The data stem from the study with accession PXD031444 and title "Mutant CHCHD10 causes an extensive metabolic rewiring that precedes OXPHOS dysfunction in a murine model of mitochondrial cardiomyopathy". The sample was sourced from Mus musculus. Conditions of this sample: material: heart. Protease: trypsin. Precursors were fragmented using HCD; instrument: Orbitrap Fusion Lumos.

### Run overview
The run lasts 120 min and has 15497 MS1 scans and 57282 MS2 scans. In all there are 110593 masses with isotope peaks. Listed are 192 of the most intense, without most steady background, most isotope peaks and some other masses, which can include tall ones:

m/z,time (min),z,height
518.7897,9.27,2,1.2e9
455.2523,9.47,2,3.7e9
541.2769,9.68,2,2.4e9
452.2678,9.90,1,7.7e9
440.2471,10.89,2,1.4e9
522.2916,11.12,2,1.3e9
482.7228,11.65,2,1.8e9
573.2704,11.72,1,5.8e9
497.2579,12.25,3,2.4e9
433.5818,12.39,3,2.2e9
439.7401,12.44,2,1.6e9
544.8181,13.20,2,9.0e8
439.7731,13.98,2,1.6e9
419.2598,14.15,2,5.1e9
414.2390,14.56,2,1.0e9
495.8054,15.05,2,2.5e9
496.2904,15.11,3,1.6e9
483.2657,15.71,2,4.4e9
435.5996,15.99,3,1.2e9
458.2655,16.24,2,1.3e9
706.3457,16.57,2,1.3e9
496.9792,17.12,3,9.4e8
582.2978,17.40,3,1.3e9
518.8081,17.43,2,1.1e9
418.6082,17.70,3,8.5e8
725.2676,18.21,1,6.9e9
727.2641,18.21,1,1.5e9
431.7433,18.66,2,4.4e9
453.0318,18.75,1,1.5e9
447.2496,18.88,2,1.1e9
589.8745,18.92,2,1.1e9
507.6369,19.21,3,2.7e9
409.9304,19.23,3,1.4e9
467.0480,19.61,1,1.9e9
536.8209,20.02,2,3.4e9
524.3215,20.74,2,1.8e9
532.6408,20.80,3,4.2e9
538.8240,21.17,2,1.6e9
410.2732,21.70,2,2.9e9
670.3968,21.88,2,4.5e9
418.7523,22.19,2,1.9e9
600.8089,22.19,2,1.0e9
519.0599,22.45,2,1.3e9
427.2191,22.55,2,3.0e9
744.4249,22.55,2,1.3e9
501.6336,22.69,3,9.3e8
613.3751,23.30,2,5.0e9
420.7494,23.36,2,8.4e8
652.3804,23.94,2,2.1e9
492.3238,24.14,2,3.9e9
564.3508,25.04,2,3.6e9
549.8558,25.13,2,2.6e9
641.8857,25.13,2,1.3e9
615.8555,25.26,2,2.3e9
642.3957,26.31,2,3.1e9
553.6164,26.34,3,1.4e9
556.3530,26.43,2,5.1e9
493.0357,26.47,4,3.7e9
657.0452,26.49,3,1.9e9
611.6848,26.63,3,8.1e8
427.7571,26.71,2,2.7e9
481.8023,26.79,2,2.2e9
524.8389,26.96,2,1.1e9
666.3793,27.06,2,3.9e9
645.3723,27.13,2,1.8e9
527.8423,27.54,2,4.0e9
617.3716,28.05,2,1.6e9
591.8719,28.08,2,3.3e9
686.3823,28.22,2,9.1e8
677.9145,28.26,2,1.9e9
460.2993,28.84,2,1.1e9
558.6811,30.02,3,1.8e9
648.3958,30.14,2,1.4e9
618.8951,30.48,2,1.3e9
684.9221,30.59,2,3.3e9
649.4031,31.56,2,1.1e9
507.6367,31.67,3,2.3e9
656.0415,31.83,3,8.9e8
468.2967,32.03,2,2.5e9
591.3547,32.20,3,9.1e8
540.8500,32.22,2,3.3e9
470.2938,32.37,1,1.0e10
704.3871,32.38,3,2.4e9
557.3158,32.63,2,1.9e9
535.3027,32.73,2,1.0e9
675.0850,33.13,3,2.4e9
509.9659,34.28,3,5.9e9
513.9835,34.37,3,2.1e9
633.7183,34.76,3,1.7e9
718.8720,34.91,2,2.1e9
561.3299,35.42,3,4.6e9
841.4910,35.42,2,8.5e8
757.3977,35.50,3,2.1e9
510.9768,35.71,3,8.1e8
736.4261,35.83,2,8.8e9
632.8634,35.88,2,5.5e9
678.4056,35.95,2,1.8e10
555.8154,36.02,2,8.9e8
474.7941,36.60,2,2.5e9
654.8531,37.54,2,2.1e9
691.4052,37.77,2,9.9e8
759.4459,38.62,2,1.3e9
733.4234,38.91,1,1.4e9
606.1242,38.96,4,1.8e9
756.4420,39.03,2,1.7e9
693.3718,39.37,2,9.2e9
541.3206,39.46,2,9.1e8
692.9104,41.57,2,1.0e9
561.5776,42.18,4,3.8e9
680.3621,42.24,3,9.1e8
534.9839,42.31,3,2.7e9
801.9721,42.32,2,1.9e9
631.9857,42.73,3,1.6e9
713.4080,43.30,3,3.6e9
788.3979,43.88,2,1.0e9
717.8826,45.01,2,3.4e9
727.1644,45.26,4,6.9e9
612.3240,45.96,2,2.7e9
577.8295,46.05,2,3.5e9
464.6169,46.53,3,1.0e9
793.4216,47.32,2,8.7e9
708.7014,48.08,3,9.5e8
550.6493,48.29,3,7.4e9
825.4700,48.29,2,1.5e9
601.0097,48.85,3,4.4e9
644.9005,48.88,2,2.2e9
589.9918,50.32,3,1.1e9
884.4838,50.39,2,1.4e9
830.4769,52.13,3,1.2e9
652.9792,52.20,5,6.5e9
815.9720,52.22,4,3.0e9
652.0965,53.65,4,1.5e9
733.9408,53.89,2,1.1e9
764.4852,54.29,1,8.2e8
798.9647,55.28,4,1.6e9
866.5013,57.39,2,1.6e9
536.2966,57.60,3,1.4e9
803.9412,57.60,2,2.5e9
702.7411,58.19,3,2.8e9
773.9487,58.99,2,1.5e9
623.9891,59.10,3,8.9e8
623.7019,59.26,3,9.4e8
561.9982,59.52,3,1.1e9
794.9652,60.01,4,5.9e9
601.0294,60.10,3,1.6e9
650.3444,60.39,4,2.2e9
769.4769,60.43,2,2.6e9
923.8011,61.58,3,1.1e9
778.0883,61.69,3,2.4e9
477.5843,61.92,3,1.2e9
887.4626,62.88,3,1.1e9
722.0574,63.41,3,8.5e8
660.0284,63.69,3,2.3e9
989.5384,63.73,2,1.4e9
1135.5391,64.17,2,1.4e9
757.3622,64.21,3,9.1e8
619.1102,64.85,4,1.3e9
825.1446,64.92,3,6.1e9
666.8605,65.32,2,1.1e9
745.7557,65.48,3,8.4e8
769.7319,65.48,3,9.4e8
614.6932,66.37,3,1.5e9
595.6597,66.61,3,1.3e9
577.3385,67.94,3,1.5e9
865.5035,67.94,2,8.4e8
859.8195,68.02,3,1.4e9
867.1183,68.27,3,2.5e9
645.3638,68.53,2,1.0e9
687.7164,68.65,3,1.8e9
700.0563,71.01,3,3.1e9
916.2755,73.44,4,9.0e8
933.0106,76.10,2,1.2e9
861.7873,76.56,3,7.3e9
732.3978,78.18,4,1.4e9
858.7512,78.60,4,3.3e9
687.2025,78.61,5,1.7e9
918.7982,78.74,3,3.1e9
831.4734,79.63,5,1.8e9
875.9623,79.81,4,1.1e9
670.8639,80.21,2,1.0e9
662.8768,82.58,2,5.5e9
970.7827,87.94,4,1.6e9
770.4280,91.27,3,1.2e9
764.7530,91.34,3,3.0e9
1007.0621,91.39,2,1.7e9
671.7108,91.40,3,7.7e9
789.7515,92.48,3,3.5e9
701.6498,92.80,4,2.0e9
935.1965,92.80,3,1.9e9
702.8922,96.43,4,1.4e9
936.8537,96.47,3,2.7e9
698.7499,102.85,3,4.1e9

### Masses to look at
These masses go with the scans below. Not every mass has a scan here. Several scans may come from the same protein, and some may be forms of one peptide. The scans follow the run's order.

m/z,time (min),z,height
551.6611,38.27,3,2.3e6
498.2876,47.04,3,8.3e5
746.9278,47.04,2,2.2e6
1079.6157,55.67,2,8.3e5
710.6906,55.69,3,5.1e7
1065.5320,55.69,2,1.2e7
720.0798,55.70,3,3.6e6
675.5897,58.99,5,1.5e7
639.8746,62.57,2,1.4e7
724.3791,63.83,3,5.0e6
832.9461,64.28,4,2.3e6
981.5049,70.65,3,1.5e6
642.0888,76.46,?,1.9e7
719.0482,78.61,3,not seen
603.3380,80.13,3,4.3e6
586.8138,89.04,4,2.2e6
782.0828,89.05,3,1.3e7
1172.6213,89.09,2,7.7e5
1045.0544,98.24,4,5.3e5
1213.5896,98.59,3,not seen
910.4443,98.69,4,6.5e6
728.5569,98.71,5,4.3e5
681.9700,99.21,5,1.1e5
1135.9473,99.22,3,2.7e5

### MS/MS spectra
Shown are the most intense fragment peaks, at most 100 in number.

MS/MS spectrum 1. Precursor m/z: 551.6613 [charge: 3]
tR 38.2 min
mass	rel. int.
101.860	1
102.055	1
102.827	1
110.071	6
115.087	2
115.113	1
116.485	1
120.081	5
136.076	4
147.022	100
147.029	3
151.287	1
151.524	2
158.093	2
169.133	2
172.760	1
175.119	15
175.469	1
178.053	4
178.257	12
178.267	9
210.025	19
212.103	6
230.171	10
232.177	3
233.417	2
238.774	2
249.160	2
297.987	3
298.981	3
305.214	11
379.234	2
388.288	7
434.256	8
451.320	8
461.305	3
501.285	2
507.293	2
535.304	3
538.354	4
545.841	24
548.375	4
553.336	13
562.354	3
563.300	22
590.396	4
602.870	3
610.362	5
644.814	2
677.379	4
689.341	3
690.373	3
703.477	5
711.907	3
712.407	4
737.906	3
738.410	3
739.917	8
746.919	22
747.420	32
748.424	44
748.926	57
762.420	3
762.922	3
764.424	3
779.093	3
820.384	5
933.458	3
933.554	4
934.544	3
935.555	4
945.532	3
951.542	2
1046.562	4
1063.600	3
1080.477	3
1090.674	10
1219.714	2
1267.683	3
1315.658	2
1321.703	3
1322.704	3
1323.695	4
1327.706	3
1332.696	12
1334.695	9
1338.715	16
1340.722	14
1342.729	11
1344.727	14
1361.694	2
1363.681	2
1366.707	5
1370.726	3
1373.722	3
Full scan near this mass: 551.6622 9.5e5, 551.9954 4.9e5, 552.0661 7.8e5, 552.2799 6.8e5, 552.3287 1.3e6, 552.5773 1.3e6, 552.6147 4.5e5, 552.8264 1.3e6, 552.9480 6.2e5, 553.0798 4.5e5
Marked peaks: y1 (175.12) | y6 (1090.67) | y6^2 (545.84) | y7 (1219.71) | y7^2 (610.36) | b1 (434.26) | b2 (563.30) | b4 (820.38) | b6 (1046.56) | y1-NH3 (158.09) | y2-NH3 (590.40) | y3-NH3 (703.48) | a2 (535.30) | E immonium (102.06) | intact tag (305.21)
Proposed sequence: [TMTpro]-EEPC[Carbamidomethyl]LLK[TMTpro]R (confidence 0.99)
Source protein: Filamin-C (Flnc, Q8VHX6) (or a close relative)

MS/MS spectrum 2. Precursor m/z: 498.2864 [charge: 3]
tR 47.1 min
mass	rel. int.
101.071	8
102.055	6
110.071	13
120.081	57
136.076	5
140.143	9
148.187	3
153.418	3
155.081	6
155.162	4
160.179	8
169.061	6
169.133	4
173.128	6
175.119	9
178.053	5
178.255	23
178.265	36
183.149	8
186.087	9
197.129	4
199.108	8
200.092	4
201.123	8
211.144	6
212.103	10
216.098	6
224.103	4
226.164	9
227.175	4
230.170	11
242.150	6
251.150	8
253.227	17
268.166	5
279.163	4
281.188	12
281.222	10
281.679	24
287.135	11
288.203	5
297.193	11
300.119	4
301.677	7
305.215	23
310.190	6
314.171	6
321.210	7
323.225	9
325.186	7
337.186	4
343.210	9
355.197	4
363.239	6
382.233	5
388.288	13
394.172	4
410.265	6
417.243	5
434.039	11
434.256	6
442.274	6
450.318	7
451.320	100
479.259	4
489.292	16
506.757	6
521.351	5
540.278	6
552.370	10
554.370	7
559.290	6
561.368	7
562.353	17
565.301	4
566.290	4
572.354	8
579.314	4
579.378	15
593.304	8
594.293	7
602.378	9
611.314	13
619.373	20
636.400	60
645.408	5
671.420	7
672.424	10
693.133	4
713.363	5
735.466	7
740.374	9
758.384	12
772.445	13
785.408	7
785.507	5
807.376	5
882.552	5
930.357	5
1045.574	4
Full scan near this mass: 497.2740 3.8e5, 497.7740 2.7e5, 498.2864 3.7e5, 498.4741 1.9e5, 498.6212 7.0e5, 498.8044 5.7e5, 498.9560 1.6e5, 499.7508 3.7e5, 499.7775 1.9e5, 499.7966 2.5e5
Marked peaks: y1 (451.32) | y1^2 (226.16) | y2 (579.38) | y3 (636.40) | y4 (735.47) | b2 (155.08) | b3 (212.10) | b4 (325.19) | b6 (540.28) | b7 (611.31) | b8 (758.38) | y2-H2O (561.37) | y2-NH3 (562.35) | y2-NH3^2 (281.68) | y3-NH3 (619.37) | y3-NH3^2 (310.19) | b7-H2O (593.30) | b7-NH3 (594.29) | b8-H2O (740.37) | a4 (297.19) | int PGL (268.17) | int SQA (287.14) | int PGLS (355.20) | Q immonium (101.07) | F immonium (120.08) | intact tag (305.22)
Proposed sequence: GPGLSQAFVGQK[TMTpro] (confidence 0.99)
Source protein: Filamin-C (Flnc, Q8VHX6)

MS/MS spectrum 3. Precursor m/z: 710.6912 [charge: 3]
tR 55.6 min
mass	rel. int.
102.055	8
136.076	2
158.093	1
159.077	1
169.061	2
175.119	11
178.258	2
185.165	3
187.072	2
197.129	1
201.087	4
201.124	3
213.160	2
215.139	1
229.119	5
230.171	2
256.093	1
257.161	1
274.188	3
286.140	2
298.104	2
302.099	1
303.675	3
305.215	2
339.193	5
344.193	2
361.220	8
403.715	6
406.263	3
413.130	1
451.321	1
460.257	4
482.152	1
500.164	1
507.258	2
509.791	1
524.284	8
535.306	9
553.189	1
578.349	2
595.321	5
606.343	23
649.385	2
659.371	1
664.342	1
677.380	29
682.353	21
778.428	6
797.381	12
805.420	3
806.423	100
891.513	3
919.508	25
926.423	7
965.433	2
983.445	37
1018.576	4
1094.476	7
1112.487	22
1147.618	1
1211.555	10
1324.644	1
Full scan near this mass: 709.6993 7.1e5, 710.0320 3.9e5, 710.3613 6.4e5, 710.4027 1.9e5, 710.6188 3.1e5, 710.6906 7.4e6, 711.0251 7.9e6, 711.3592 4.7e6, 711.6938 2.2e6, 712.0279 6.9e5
Marked peaks: y1 (175.12) | y2 (274.19) | y3 (361.22) | y4 (524.28) | y5 (595.32) | y6 (682.35) | y7 (797.38) | y8 (926.42) | y9 (983.45) | y10 (1112.49) | y11 (1211.56) | y12 (1324.64) | b1 (406.26) | b2 (535.31) | b3 (606.34) | b4 (677.38) | b5 (806.42) | b6 (919.51) | b7 (1018.58) | b8 (1147.62) | y1-NH3 (158.09) | y2-NH3 (257.16) | y3-NH3 (344.19) | y4-NH3 (507.26) | y6-H2O (664.34) | y9-H2O (965.43) | y10-H2O (1094.48) | b4-H2O (659.37) | a3 (578.35) | a4 (649.39) | a5 (778.43) | a6 (891.51) | int SA (159.08) | int EG-H2O (169.06) | int IV-CO (185.17) | int EG (187.07) | int EA (201.09) | int VE-CO (201.12) | int IV (213.16) | int VE (229.12) | int VEG (286.14) | int GED (302.10) | E immonium (102.06) | Y immonium (136.08) | intact tag (305.22)
Proposed sequence: [TMTpro]-TEAAEIVEGEDSAYSVR (confidence 0.99)
Source protein: Filamin-C (Flnc, Q8VHX6)

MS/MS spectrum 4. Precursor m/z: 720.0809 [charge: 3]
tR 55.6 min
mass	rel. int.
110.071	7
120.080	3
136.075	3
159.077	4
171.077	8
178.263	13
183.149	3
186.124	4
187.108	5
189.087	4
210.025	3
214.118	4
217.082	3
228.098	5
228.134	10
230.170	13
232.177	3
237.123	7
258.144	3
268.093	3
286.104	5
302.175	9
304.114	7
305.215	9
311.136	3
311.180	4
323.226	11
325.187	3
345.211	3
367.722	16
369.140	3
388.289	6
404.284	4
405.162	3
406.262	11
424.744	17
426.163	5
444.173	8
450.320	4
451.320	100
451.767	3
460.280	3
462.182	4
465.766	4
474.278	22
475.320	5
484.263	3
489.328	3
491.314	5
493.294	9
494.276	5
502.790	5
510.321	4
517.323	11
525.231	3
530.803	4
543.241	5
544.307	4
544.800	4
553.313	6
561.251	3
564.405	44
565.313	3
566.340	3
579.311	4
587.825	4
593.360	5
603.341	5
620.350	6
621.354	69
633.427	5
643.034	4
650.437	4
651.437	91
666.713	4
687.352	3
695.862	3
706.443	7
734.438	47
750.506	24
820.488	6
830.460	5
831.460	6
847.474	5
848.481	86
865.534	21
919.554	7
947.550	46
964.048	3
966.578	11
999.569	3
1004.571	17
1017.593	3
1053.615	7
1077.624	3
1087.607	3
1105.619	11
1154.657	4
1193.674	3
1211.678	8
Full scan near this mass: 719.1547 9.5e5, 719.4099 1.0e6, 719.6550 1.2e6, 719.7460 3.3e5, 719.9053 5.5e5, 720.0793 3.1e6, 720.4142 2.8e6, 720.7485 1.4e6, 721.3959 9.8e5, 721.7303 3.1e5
Marked peaks: y1 (451.32) | y2 (564.41) | y3 (651.44) | y4 (750.51) | y5 (865.53) | y6 (966.58) | y7 (1053.62) | y8 (1154.66) | y9 (1211.68) | b1 (406.26) | b2 (493.29) | b3 (621.35) | b4 (734.44) | b5 (848.48) | b6 (947.55) | b7 (1004.57) | b8 (1105.62) | y3-H2O (633.43) | y9-H2O (1193.67) | b3-H2O (603.34) | b5-NH3 (831.46) | b8-H2O (1087.61) | a3 (593.36) | a4 (706.44) | a5 (820.49) | a6 (919.55) | a8 (1077.62) | int GT (159.08) | int TS-H2O (171.08) | int NV-CO (186.12) | int VS (187.11) | int TS (189.09) | int NV (214.12) | int TD (217.08) | int LN (228.13) | int VGT (258.14) | int STD-H2O (286.10) | int STD (304.11) | int TSTD (405.16) | intact tag (305.22)
Proposed sequence: [TMTpro]-TSQLNVGTSTDVSLK[TMTpro] (confidence 0.99)
Source protein: Filamin-C (Flnc, Q8VHX6)

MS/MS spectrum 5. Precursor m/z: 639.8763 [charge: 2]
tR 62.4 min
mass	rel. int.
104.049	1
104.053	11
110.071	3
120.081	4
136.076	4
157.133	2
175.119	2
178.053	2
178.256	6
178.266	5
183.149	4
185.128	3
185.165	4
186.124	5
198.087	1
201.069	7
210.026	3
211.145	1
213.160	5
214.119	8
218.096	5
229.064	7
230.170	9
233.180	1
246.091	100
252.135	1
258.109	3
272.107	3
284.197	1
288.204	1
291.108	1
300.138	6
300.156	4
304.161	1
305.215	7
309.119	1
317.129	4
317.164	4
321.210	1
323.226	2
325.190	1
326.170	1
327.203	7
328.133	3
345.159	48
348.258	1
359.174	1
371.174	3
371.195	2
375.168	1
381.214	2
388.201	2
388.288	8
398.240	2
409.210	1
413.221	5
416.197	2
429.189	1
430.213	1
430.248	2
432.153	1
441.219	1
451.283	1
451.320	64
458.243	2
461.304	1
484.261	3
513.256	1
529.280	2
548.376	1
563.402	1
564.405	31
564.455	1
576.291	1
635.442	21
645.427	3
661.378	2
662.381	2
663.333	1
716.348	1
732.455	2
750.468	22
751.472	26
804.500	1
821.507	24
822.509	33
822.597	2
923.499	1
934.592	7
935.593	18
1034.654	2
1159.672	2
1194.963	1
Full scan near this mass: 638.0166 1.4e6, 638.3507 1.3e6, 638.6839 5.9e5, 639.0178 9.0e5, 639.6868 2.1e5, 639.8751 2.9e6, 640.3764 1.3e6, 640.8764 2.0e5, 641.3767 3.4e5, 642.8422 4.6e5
Marked peaks: y1 (451.32) | y2 (564.41) | y3 (635.44) | y4 (750.47) | y5 (821.51) | y6 (934.59) | b2 (246.09) | b3 (345.16) | b4 (458.24) | b5 (529.28) | y4-H2O (732.46) | b2-NH3 (229.06) | b3-NH3 (328.13) | b4-NH3 (441.22) | a2 (218.10) | a3 (317.16) | a4 (430.25) | int LA-CO (157.13) | int LA (185.13) | int VL-CO (185.17) | int NV-CO (186.12) | int VL (213.16) | int NV (214.12) | int ADA (258.11) | int VLA (284.20) | int LAD (300.16) | int NVL (327.20) | int LADA (371.20) | int NVLA (398.24) | M immonium (104.05) | intact tag (305.22)
Proposed sequence: MNVLADALK[TMTpro] (confidence 0.99)
Source protein: Small ribosomal subunit protein uS8 (Rps15a, P62245)

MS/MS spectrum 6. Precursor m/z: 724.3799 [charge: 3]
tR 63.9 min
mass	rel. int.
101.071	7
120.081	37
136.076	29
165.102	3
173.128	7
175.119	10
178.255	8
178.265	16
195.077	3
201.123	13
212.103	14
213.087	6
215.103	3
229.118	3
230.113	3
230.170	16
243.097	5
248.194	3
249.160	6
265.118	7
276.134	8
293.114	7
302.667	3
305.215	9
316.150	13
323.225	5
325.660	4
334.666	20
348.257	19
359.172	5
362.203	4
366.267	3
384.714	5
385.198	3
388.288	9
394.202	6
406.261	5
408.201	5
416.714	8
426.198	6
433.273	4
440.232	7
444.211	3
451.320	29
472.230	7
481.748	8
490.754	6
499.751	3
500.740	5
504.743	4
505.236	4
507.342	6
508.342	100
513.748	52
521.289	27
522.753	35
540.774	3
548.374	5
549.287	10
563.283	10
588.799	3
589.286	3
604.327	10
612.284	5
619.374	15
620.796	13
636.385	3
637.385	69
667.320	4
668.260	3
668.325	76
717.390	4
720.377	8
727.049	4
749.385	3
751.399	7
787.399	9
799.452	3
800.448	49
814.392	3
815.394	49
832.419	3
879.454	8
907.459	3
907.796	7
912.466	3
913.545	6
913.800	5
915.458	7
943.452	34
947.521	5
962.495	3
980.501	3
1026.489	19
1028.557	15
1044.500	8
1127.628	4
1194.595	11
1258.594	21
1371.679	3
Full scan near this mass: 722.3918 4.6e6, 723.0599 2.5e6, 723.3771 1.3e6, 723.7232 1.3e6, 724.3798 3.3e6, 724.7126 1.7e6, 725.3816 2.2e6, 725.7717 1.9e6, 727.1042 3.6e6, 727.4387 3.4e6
Marked peaks: y1 (451.32) | y2 (508.34) | y3 (637.39) | y4 (800.45) | y6 (1028.56) | y7 (1127.63) | b1 (406.26) | b2 (521.29) | b3 (668.33) | b4 (815.39) | b5 (943.45) | b6 (1044.50) | b8 (1258.59) | b9 (1371.68) | y3-H2O (619.37) | b3-CH4SO (604.33) | b4-CH4SO (751.40) | b5-CH4SO (879.45) | b6-CH4SO (980.50) | b6-H2O (1026.49) | b8-CH4SO (1194.60) | a4 (787.40) | a5 (915.46) | int TV-CO (173.13) | int TV (201.12) | int QT-H2O (212.10) | int VD (215.10) | int DL (229.12) | int QT (230.11) | int YE-CO (265.12) | int FQ (276.13) | int YE (293.11) | int TVD (316.15) | int QTVD (444.21) | Q immonium (101.07) | F immonium (120.08) | Y immonium (136.08) | intact tag (305.22)
Proposed sequence: [TMTpro]-TDM[Oxidation]FQTVDLYEGK[TMTpro] (confidence 0.99)
Source protein: Transgelin (Tagln, P37804)

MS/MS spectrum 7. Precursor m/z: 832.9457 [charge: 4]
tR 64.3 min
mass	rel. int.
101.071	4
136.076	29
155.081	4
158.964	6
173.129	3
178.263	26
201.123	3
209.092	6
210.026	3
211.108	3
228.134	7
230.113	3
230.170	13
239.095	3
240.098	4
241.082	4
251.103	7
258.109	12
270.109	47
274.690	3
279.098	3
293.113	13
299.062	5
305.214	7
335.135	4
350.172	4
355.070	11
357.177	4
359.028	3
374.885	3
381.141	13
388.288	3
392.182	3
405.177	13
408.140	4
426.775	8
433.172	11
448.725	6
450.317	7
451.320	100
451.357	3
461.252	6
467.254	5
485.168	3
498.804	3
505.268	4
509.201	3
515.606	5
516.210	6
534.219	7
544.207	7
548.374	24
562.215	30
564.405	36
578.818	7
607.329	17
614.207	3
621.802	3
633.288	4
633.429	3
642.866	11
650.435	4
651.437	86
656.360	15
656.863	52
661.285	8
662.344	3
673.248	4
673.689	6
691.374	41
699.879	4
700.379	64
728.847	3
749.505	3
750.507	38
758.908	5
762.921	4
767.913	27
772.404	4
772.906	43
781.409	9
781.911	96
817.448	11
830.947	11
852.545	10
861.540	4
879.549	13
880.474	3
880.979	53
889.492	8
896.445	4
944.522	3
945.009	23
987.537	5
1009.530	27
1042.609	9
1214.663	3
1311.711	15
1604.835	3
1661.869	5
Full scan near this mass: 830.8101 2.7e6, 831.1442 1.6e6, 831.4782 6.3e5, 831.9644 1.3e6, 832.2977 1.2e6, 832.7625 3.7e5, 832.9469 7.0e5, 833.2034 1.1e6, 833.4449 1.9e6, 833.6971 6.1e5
Marked peaks: y1 (451.32) | y2 (564.41) | y3 (651.44) | y4 (750.51) | y5 (879.55) | y6 (1042.61) | y8 (1214.66) | y9 (1311.71) | y9^2 (656.36) | b2 (852.55) | b2^2 (426.78) | b4^2 (498.80) | b5^2 (578.82) | b6^2 (607.33) | b7^2 (656.86) | b8^2 (700.38) | b9^2 (781.91) | b10 (1661.87) | b11^2 (880.98) | b12^2 (945.01) | b13^2 (1009.53) | y3-H2O (633.43) | y5-H2O (861.54) | b8-H2O^2 (691.37) | b9-H2O^2 (772.91) | int PG (155.08) | int SI-CO (173.13) | int SI (201.12) | int VQ (228.13) | int QE-CO (230.11) | int QE-H2O (240.10) | int SY (251.10) | int QE (258.11) | int PGD (270.11) | int DY (279.10) | int YE (293.11) | int VSY (350.17) | int VQE (357.18) | int YEV (392.18) | int DYE (408.14) | int PGDY (433.17) | int PGDYE (562.22) | int PGDYEV (661.29) | Q immonium (101.07) | Y immonium (136.08) | intact tag (305.21)
Proposed sequence: [TMTpro]-K[TMTpro]DGSC[Carbamidomethyl]GVSYVVQEPGDYEVSIK[TMTpro] (confidence 0.99)
Source protein: Filamin-C (Flnc, Q8VHX6)

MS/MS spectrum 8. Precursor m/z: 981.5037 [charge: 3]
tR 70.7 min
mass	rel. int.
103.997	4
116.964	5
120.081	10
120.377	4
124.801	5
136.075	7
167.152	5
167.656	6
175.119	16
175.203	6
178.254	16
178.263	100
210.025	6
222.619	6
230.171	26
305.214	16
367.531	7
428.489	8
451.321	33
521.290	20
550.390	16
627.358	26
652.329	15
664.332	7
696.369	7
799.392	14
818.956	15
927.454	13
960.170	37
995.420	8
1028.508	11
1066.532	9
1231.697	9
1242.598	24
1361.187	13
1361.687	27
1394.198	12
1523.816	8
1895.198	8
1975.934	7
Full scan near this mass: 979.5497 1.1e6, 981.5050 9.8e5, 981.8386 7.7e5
Marked peaks: y1 (175.12) | b2 (521.29) | b3 (652.33) | b4 (799.39) | b5 (927.45) | b6 (1028.51) | b8 (1242.60) | y6-CH4SO (627.36) | y11-CH4SO (1523.82) | p-CH4SO^3 (960.17) | F immonium (120.08) | Y immonium (136.08) | intact tag (305.21)
Proposed sequence: [TMTpro]-TDMFQTVDLYEGK[TMTpro]DM[Oxidation]AAVQR (confidence 0.90)
Source protein: Transgelin (Tagln, P37804)

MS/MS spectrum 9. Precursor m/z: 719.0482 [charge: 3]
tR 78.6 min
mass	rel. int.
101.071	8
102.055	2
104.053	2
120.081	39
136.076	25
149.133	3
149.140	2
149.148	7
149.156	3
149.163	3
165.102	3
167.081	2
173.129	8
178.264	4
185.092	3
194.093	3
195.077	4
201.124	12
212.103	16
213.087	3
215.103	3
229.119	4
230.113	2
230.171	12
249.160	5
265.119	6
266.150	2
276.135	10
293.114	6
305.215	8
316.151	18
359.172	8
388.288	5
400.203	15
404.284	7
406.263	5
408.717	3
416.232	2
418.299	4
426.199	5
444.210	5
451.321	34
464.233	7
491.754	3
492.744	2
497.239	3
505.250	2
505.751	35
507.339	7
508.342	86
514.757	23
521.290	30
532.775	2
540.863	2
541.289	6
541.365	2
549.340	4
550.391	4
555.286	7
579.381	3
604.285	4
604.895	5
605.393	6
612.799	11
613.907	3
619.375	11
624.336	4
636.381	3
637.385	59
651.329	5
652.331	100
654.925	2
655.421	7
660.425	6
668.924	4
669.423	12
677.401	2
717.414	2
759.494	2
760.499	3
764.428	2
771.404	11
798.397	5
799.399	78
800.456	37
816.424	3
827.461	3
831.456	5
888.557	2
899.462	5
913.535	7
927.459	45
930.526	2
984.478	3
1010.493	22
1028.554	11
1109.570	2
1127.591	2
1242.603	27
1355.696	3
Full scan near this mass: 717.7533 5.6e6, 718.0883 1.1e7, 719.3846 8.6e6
Compared with scan 6, this peptide measures about 16.00 Da lighter. Shared peaks include that scan's b1, b2, y1, y2, y3, y4 and y6. Shifted by that mass: scan 6's b3 to 652.33, b4 to 799.40, b5 to 927.46, b8 to 1242.60, b9 to 1355.70.
Marked peaks: y1 (451.32) | y2 (508.34) | y3 (637.39) | y4 (800.46) | y5 (913.54) | y6 (1028.55) | b1 (406.26) | b2 (521.29) | b3 (652.33) | b4 (799.40) | b5 (927.46) | b8 (1242.60) | b9 (1355.70) | y3-H2O (619.38) | b6-H2O (1010.49) | b7-H2O (1109.57) | a3 (624.34) | a4 (771.40) | a5 (899.46) | int TV-CO (173.13) | int TV (201.12) | int QT-H2O (212.10) | int VD (215.10) | int DL (229.12) | int QT (230.11) | int YE-CO (265.12) | int FQ (276.14) | int YE (293.11) | int TVD (316.15) | int QTVD (444.21) | Q immonium (101.07) | E immonium (102.06) | M immonium (104.05) | F immonium (120.08) | Y immonium (136.08) | intact tag (305.22)
Proposed sequence: [TMTpro]-TDMFQTVDLYEGK[TMTpro] (confidence 0.99)
Source protein: Transgelin (Tagln, P37804)

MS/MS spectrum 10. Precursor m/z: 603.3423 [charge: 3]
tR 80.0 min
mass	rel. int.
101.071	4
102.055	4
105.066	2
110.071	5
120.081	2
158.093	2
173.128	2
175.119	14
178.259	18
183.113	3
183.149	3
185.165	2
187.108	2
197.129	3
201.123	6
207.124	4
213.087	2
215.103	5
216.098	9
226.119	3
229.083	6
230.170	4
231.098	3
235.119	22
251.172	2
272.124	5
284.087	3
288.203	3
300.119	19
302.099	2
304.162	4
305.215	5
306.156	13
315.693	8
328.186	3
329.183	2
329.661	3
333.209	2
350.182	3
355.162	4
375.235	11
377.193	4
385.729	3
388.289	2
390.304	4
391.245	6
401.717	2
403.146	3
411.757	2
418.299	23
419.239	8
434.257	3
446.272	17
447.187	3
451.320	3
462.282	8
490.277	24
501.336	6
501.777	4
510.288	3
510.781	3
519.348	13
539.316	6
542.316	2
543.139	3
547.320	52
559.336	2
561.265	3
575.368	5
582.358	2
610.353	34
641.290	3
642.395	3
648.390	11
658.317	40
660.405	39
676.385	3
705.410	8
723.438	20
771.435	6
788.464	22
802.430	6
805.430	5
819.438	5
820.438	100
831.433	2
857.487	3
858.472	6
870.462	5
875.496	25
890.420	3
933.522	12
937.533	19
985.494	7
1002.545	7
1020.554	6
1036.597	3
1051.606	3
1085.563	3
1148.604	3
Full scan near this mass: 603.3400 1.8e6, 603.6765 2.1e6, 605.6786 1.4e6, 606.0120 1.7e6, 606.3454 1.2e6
Marked peaks: y1 (175.12) | y2 (288.20) | y3 (375.24) | y4 (446.27) | y5 (547.32) | y6 (660.41) | y7 (788.46) | y8 (875.50) | b1 (418.30) | b2 (519.35) | b3 (648.39) | b4 (705.41) | b5 (820.44) | b6 (933.52) | b7 (1020.55) | b8 (1148.60) | y1-NH3 (158.09) | y6-H2O (642.40) | y7-NH3 (771.44) | y7-H2O^2 (385.73) | y8-H2O (857.49) | y8-NH3 (858.47) | b2-H2O (501.34) | b5-H2O (802.43) | b7-H2O (1002.55) | a1 (390.30) | int LS-CO (173.13) | int LS-H2O (183.11) | int LS (201.12) | int TE-H2O (213.09) | int SQ (216.10) | int TE (231.10) | int EGD-H2O (284.09) | int EGD (302.10) | int LSQ (329.18) | int TEGD (403.15) | Q immonium (101.07) | E immonium (102.06) | intact tag (305.22)
Proposed sequence: [TMTpro]-ITEGDLSQLTASIR (confidence 0.99)
Source protein: Filamin-C (Flnc, Q8VHX6)
Further peaks fit a co-eluting peptide: [TMTpro]-SFAIVDVIPQEER (3+, m/z 603.00): y2 (304.16) | b2 (539.32) | y4 (561.27) | b3 (610.35) | y5 (658.32) | b4 (723.44) | b6 (937.53) | y8 (985.49) | b7 (1036.60)

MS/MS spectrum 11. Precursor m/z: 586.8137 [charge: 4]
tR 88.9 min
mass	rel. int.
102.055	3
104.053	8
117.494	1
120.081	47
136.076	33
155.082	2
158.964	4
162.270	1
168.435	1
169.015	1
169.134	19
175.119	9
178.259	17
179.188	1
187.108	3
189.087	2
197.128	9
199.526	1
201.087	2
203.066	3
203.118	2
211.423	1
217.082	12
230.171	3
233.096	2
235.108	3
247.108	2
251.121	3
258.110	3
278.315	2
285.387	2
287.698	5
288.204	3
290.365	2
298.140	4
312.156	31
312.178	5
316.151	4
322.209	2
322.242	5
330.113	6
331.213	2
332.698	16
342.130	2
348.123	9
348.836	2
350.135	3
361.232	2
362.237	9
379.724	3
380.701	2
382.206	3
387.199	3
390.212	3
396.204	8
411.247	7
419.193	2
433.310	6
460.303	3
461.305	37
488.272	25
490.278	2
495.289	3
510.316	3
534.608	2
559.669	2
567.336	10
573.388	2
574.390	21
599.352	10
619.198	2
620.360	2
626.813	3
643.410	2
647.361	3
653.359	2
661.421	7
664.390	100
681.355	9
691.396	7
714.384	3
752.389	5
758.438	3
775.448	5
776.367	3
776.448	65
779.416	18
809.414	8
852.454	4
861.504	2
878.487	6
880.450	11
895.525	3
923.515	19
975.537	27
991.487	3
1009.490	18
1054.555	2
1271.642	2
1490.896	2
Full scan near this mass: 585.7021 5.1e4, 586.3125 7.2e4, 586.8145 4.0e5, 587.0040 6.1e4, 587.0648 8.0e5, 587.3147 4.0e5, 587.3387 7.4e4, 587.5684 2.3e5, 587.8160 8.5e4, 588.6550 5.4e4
Marked peaks: y1 (175.12) | y2 (312.18) | y3 (411.25) | y4 (510.32) | y5 (567.34) | y6 (664.39) | y6^2 (332.70) | y7 (779.42) | y7^2 (390.21) | y8 (878.49) | y9 (975.54) | y9^2 (488.27) | b1 (362.24) | b2 (461.31) | b3 (574.39) | b4 (661.42) | b5 (776.45) | b6 (923.52) | b7 (1054.56) | y6-NH3 (647.36) | b4-H2O (643.41) | b5-H2O (758.44) | a2 (433.31) | a6 (895.53) | int PG (155.08) | int VP-CO (169.13) | int TD-CO (189.09) | int VP (197.13) | int SD (203.07) | int TD (217.08) | int MT (233.10) | int LSD-H2O (298.14) | int DVP (312.16) | int LSD (316.15) | int MTD-H2O (330.11) | int MTD (348.12) | int SDF (350.14) | int PGVVH (490.28) | M immonium (104.05) | F immonium (120.08)
Proposed sequence: [TMTpro]-GVLSDFMTDVPVDPGVVHR (confidence 0.99)
Source protein: Tumor protein D54 (Tpd52l2, Q9CYZ2)

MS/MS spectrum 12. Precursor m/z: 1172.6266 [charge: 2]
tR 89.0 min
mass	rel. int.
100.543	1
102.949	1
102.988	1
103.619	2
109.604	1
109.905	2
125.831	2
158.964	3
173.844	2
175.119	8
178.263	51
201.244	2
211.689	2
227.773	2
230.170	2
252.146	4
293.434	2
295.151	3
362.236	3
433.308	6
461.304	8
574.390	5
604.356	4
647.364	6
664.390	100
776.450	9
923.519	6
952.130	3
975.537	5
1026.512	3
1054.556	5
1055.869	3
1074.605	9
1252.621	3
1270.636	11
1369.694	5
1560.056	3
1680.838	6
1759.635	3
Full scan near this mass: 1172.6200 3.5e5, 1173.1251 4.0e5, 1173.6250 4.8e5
Same neutral mass as scan 11, in a different charge state and at about the same time. Shared peaks include that scan's b2, b3, b5, b6, b7, y1, y6 and y9.
Marked peaks: y1 (175.12) | y6 (664.39) | y9 (975.54) | y10 (1074.61) | b1 (362.24) | b2 (461.30) | b3 (574.39) | b5 (776.45) | b6 (923.52) | b7 (1054.56) | b9 (1270.64) | b10 (1369.69) | b13 (1680.84) | y2-NH3 (295.15) | y6-NH3 (647.36) | b9-H2O (1252.62) | a2 (433.31)
Proposed sequence: [TMTpro]-GVLSDFMTDVPVDPGVVHR (confidence 0.90)
Source protein: Tumor protein D54 (Tpd52l2, Q9CYZ2)

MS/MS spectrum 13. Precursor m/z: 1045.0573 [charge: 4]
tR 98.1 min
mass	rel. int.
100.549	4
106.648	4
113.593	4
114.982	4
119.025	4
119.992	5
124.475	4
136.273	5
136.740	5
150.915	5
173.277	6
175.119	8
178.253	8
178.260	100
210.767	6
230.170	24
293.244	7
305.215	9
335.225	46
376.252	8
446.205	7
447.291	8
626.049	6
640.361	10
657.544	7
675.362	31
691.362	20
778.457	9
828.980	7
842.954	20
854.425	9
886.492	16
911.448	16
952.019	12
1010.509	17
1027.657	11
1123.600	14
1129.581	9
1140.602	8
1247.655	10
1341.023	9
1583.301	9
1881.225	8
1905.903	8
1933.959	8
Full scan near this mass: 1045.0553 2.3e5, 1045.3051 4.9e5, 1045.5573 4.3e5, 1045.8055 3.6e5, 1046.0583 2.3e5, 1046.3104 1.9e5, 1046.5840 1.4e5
Marked peaks: y1 (175.12) | y6 (675.36) | y9^2 (640.36) | y12^2 (842.95) | b1 (376.25) | b2 (447.29) | b4 (691.36) | b5 (854.43) | b6 (911.45) | b7 (1010.51) | b8 (1123.60) | b9^2 (778.46) | b10^2 (828.98) | b11^2 (886.49) | b12^2 (952.02) | y17-NH3^2 (1129.58) | intact tag (305.22)
Proposed sequence: [TMTpro]-AAEDYGVIK[TMTpro]TDMFQTVDLYEGK[TMTpro]DMAAVQR (confidence 0.90)
Source protein: Transgelin (Tagln, P37804)

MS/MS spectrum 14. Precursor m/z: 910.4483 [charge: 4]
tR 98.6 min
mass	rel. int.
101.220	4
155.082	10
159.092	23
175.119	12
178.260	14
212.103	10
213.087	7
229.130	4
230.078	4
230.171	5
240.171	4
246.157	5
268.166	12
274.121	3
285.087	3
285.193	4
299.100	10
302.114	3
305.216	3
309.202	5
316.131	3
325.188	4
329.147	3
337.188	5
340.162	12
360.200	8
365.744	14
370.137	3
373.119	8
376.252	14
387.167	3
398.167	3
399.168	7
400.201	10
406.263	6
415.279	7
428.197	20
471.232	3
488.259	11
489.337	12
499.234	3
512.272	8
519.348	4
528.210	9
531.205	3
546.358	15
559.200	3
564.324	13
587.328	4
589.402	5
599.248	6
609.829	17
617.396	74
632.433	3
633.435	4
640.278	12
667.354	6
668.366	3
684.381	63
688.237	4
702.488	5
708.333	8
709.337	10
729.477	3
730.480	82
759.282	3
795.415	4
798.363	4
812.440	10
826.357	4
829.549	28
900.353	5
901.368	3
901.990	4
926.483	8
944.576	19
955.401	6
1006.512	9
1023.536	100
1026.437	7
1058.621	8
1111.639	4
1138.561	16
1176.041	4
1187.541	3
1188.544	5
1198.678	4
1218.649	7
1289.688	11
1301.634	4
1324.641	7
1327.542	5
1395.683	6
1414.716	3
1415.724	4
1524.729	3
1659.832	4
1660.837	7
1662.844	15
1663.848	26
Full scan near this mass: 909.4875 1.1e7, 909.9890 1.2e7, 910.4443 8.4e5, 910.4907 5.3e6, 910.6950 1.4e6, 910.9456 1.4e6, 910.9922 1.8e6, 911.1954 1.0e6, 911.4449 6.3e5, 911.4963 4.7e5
Marked peaks: y1 (175.12) | y2 (246.16) | y3 (360.20) | y4 (488.26) | y5 (587.33) | y6 (684.38) | y7 (812.44) | y8 (926.48) | y9 (1023.54) | y9^2 (512.27) | y10 (1138.56) | y11 (1324.64) | y12 (1395.68) | y13 (1524.73) | b1 (376.25) | b2 (489.34) | b3 (546.36) | b4 (617.40) | b5 (730.48) | b6 (829.55) | b7 (944.58) | b8 (1058.62) | b9 (1218.65) | b10 (1289.69) | y2-NH3 (229.13) | y4-NH3 (471.23) | y6-NH3 (667.35) | y7-NH3 (795.42) | y9-NH3 (1006.51) | a4 (589.40) | a5 (702.49) | int PG (155.08) | int PN (212.10) | int PD (213.09) | int DN (230.08) | int PGL (268.17) | int LC[Carbamidomethyl] (274.12) | int DW (302.11) | int WE (316.13) | int QPV (325.19) | int VDN (329.15) | int PNQ (340.16) | int C[Carbamidomethyl]PD (373.12) | int WEA (387.17) | int PDW (399.17) | int PGLC[Carbamidomethyl] (428.20) | int PDWE (528.21) | int C[Carbamidomethyl]PDW (559.20) | int PDWEA (599.25) | int PGLC[Carbamidomethyl]PD (640.28) | W immonium (159.09) | intact tag (305.22)
Proposed sequence: [TMTpro]-ALGALVDNC[Carbamidomethyl]APGLC[Carbamidomethyl]PDWEAWDPNQPVQNAR (confidence 0.90)
Source protein: Filamin-C (Flnc, Q8VHX6)

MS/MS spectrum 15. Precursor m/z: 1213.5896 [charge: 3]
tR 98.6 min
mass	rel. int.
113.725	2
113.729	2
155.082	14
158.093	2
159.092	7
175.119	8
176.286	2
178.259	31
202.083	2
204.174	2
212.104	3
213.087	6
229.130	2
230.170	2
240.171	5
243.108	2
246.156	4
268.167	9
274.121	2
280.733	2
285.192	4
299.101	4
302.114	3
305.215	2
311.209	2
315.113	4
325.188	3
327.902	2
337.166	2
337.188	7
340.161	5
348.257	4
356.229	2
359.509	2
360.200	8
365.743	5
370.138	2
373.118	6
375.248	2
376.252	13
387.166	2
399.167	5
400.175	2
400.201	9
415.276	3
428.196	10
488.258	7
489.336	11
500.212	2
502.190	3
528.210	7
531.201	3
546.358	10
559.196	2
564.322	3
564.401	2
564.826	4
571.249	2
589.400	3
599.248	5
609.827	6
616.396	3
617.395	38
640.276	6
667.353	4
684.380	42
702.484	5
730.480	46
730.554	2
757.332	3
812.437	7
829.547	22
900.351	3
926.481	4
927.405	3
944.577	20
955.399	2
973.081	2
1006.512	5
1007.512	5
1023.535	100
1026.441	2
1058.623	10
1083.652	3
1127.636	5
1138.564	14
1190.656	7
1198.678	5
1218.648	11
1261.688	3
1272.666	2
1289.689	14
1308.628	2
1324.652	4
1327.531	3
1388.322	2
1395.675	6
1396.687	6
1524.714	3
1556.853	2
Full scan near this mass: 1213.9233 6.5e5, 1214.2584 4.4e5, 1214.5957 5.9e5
Same neutral mass as scan 14, at another charge and at about the same time. Recurring here: that scan's y6, y7, y8, y9, y10, y11, y12 and y13.
Marked peaks: y1 (175.12) | y2 (246.16) | y3 (360.20) | y4 (488.26) | y6 (684.38) | y7 (812.44) | y8 (926.48) | y9 (1023.54) | y10 (1138.56) | y11 (1324.65) | y12 (1395.68) | y13 (1524.71) | b1 (376.25) | b2 (489.34) | b3 (546.36) | b4 (617.40) | b5 (730.48) | b6 (829.55) | b7 (944.58) | b8 (1058.62) | b9 (1218.65) | b10 (1289.69) | b13 (1556.85) | y1-NH3 (158.09) | y2-NH3 (229.13) | y6-NH3 (667.35) | y9-NH3 (1006.51) | b10-NH3 (1272.67) | a1 (348.26) | a4 (589.40) | a5 (702.48) | a9 (1190.66) | a10 (1261.69) | int PG (155.08) | int PN (212.10) | int PD (213.09) | int NQ (243.11) | int PGL (268.17) | int LC[Carbamidomethyl] (274.12) | int DW (302.11) | int QPV (325.19) | int PNQ (340.16) | int C[Carbamidomethyl]PD (373.12) | int WEA (387.17) | int PDW (399.17) | int PGLC[Carbamidomethyl] (428.20) | int DWEA (502.19) | int PDWE (528.21) | int C[Carbamidomethyl]PDW (559.20) | int PDWEA (599.25) | int PGLC[Carbamidomethyl]PD (640.28) | W immonium (159.09) | intact tag (305.22) | y9-NH3 13C (1007.51) | y12 13C (1396.69)
Proposed sequence: [TMTpro]-ALGALVDNC[Carbamidomethyl]APGLC[Carbamidomethyl]PDWEAWDPNQPVQNAR (confidence 0.99)
Source protein: Filamin-C (Flnc, Q8VHX6)

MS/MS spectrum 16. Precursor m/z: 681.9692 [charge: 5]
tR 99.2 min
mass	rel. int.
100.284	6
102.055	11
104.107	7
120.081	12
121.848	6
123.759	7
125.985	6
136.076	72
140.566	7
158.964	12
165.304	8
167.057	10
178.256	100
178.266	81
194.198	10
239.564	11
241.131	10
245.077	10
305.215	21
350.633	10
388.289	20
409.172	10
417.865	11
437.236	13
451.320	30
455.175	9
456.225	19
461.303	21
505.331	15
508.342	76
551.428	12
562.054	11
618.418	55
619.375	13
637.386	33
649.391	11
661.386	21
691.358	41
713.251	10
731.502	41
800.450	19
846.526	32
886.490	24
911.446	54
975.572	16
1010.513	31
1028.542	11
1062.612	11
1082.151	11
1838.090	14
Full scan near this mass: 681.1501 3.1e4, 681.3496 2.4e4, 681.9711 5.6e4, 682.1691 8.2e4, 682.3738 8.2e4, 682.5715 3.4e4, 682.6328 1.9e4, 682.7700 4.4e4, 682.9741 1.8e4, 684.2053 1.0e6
Against scan 13, the neutral mass is about 771.39 Da lighter. Shared peaks include scan 13's b4, b6, b7 and b11^2.
Marked peaks: y1 (451.32) | y2 (508.34) | y3 (637.39) | y4 (800.45) | b4 (691.36) | b6 (911.45) | b7 (1010.51) | b11^2 (886.49) | y3-H2O (619.38) | E immonium (102.06) | F immonium (120.08) | Y immonium (136.08) | intact tag (305.22)
Proposed sequence: [TMTpro]-AAEDYGVIK[TMTpro]TDMFQTVDLYEGK[TMTpro] (confidence 0.90)
Source protein: Transgelin (Tagln, P37804)

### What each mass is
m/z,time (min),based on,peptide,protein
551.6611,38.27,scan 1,[TMTpro]-EEPC[Carbamidomethyl]LLK[TMTpro]R,Flnc (or a close relative)
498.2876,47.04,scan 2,GPGLSQAFVGQK[TMTpro],Flnc
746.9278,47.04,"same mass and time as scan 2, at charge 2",GPGLSQAFVGQK[TMTpro],Flnc
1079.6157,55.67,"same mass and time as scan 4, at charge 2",[TMTpro]-TSQLNVGTSTDVSLK[TMTpro],Flnc
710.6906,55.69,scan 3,[TMTpro]-TEAAEIVEGEDSAYSVR,Flnc
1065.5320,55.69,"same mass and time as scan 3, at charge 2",[TMTpro]-TEAAEIVEGEDSAYSVR,Flnc
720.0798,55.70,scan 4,[TMTpro]-TSQLNVGTSTDVSLK[TMTpro],Flnc
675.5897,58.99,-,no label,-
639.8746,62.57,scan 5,MNVLADALK[TMTpro],Rps15a
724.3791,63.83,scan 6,[TMTpro]-TDM[Oxidation]FQTVDLYEGK[TMTpro],Tagln
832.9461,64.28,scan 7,[TMTpro]-K[TMTpro]DGSC[Carbamidomethyl]GVSYVVQEPGDYEVSIK[TMTpro],Flnc
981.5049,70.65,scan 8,[TMTpro]-TDMFQTVDLYEGK[TMTpro]DM[Oxidation]AAVQR,Tagln
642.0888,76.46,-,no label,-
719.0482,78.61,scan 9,[TMTpro]-TDMFQTVDLYEGK[TMTpro],Tagln
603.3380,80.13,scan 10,[TMTpro]-ITEGDLSQLTASIR,Flnc
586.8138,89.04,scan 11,[TMTpro]-GVLSDFMTDVPVDPGVVHR,Tpd52l2
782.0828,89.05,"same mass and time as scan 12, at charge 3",[TMTpro]-GVLSDFMTDVPVDPGVVHR,Tpd52l2
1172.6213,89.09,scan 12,[TMTpro]-GVLSDFMTDVPVDPGVVHR,Tpd52l2
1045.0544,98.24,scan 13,[TMTpro]-AAEDYGVIK[TMTpro]TDMFQTVDLYEGK[TMTpro]DMAAVQR,Tagln
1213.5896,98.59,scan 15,[TMTpro]-ALGALVDNC[Carbamidomethyl]APGLC[Carbamidomethyl]PDWEAWDPNQPVQNAR,Flnc
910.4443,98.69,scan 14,[TMTpro]-ALGALVDNC[Carbamidomethyl]APGLC[Carbamidomethyl]PDWEAWDPNQPVQNAR,Flnc
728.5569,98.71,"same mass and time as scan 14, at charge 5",[TMTpro]-ALGALVDNC[Carbamidomethyl]APGLC[Carbamidomethyl]PDWEAWDPNQPVQNAR,Flnc
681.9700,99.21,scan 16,[TMTpro]-AAEDYGVIK[TMTpro]TDMFQTVDLYEGK[TMTpro],Tagln
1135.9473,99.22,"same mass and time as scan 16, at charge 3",[TMTpro]-AAEDYGVIK[TMTpro]TDMFQTVDLYEGK[TMTpro],Tagln

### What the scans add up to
- Scans 1, 2, 3, 4, 7, 10, 14 and 15: 7 peptides of Filamin-C (Flnc, Q8VHX6). These scans cover residues 191-220, 1955-1983, 1989-1996, 2262-2278, 2366-2387 and 2643-2654 of its 2726 residues. 1 of the peptides could also come from a close relative.
- Scans 6, 8, 9, 13 and 16: 4 peptides of Transgelin (Tagln, P37804). These scans cover residues 100-128 of its 201 residues.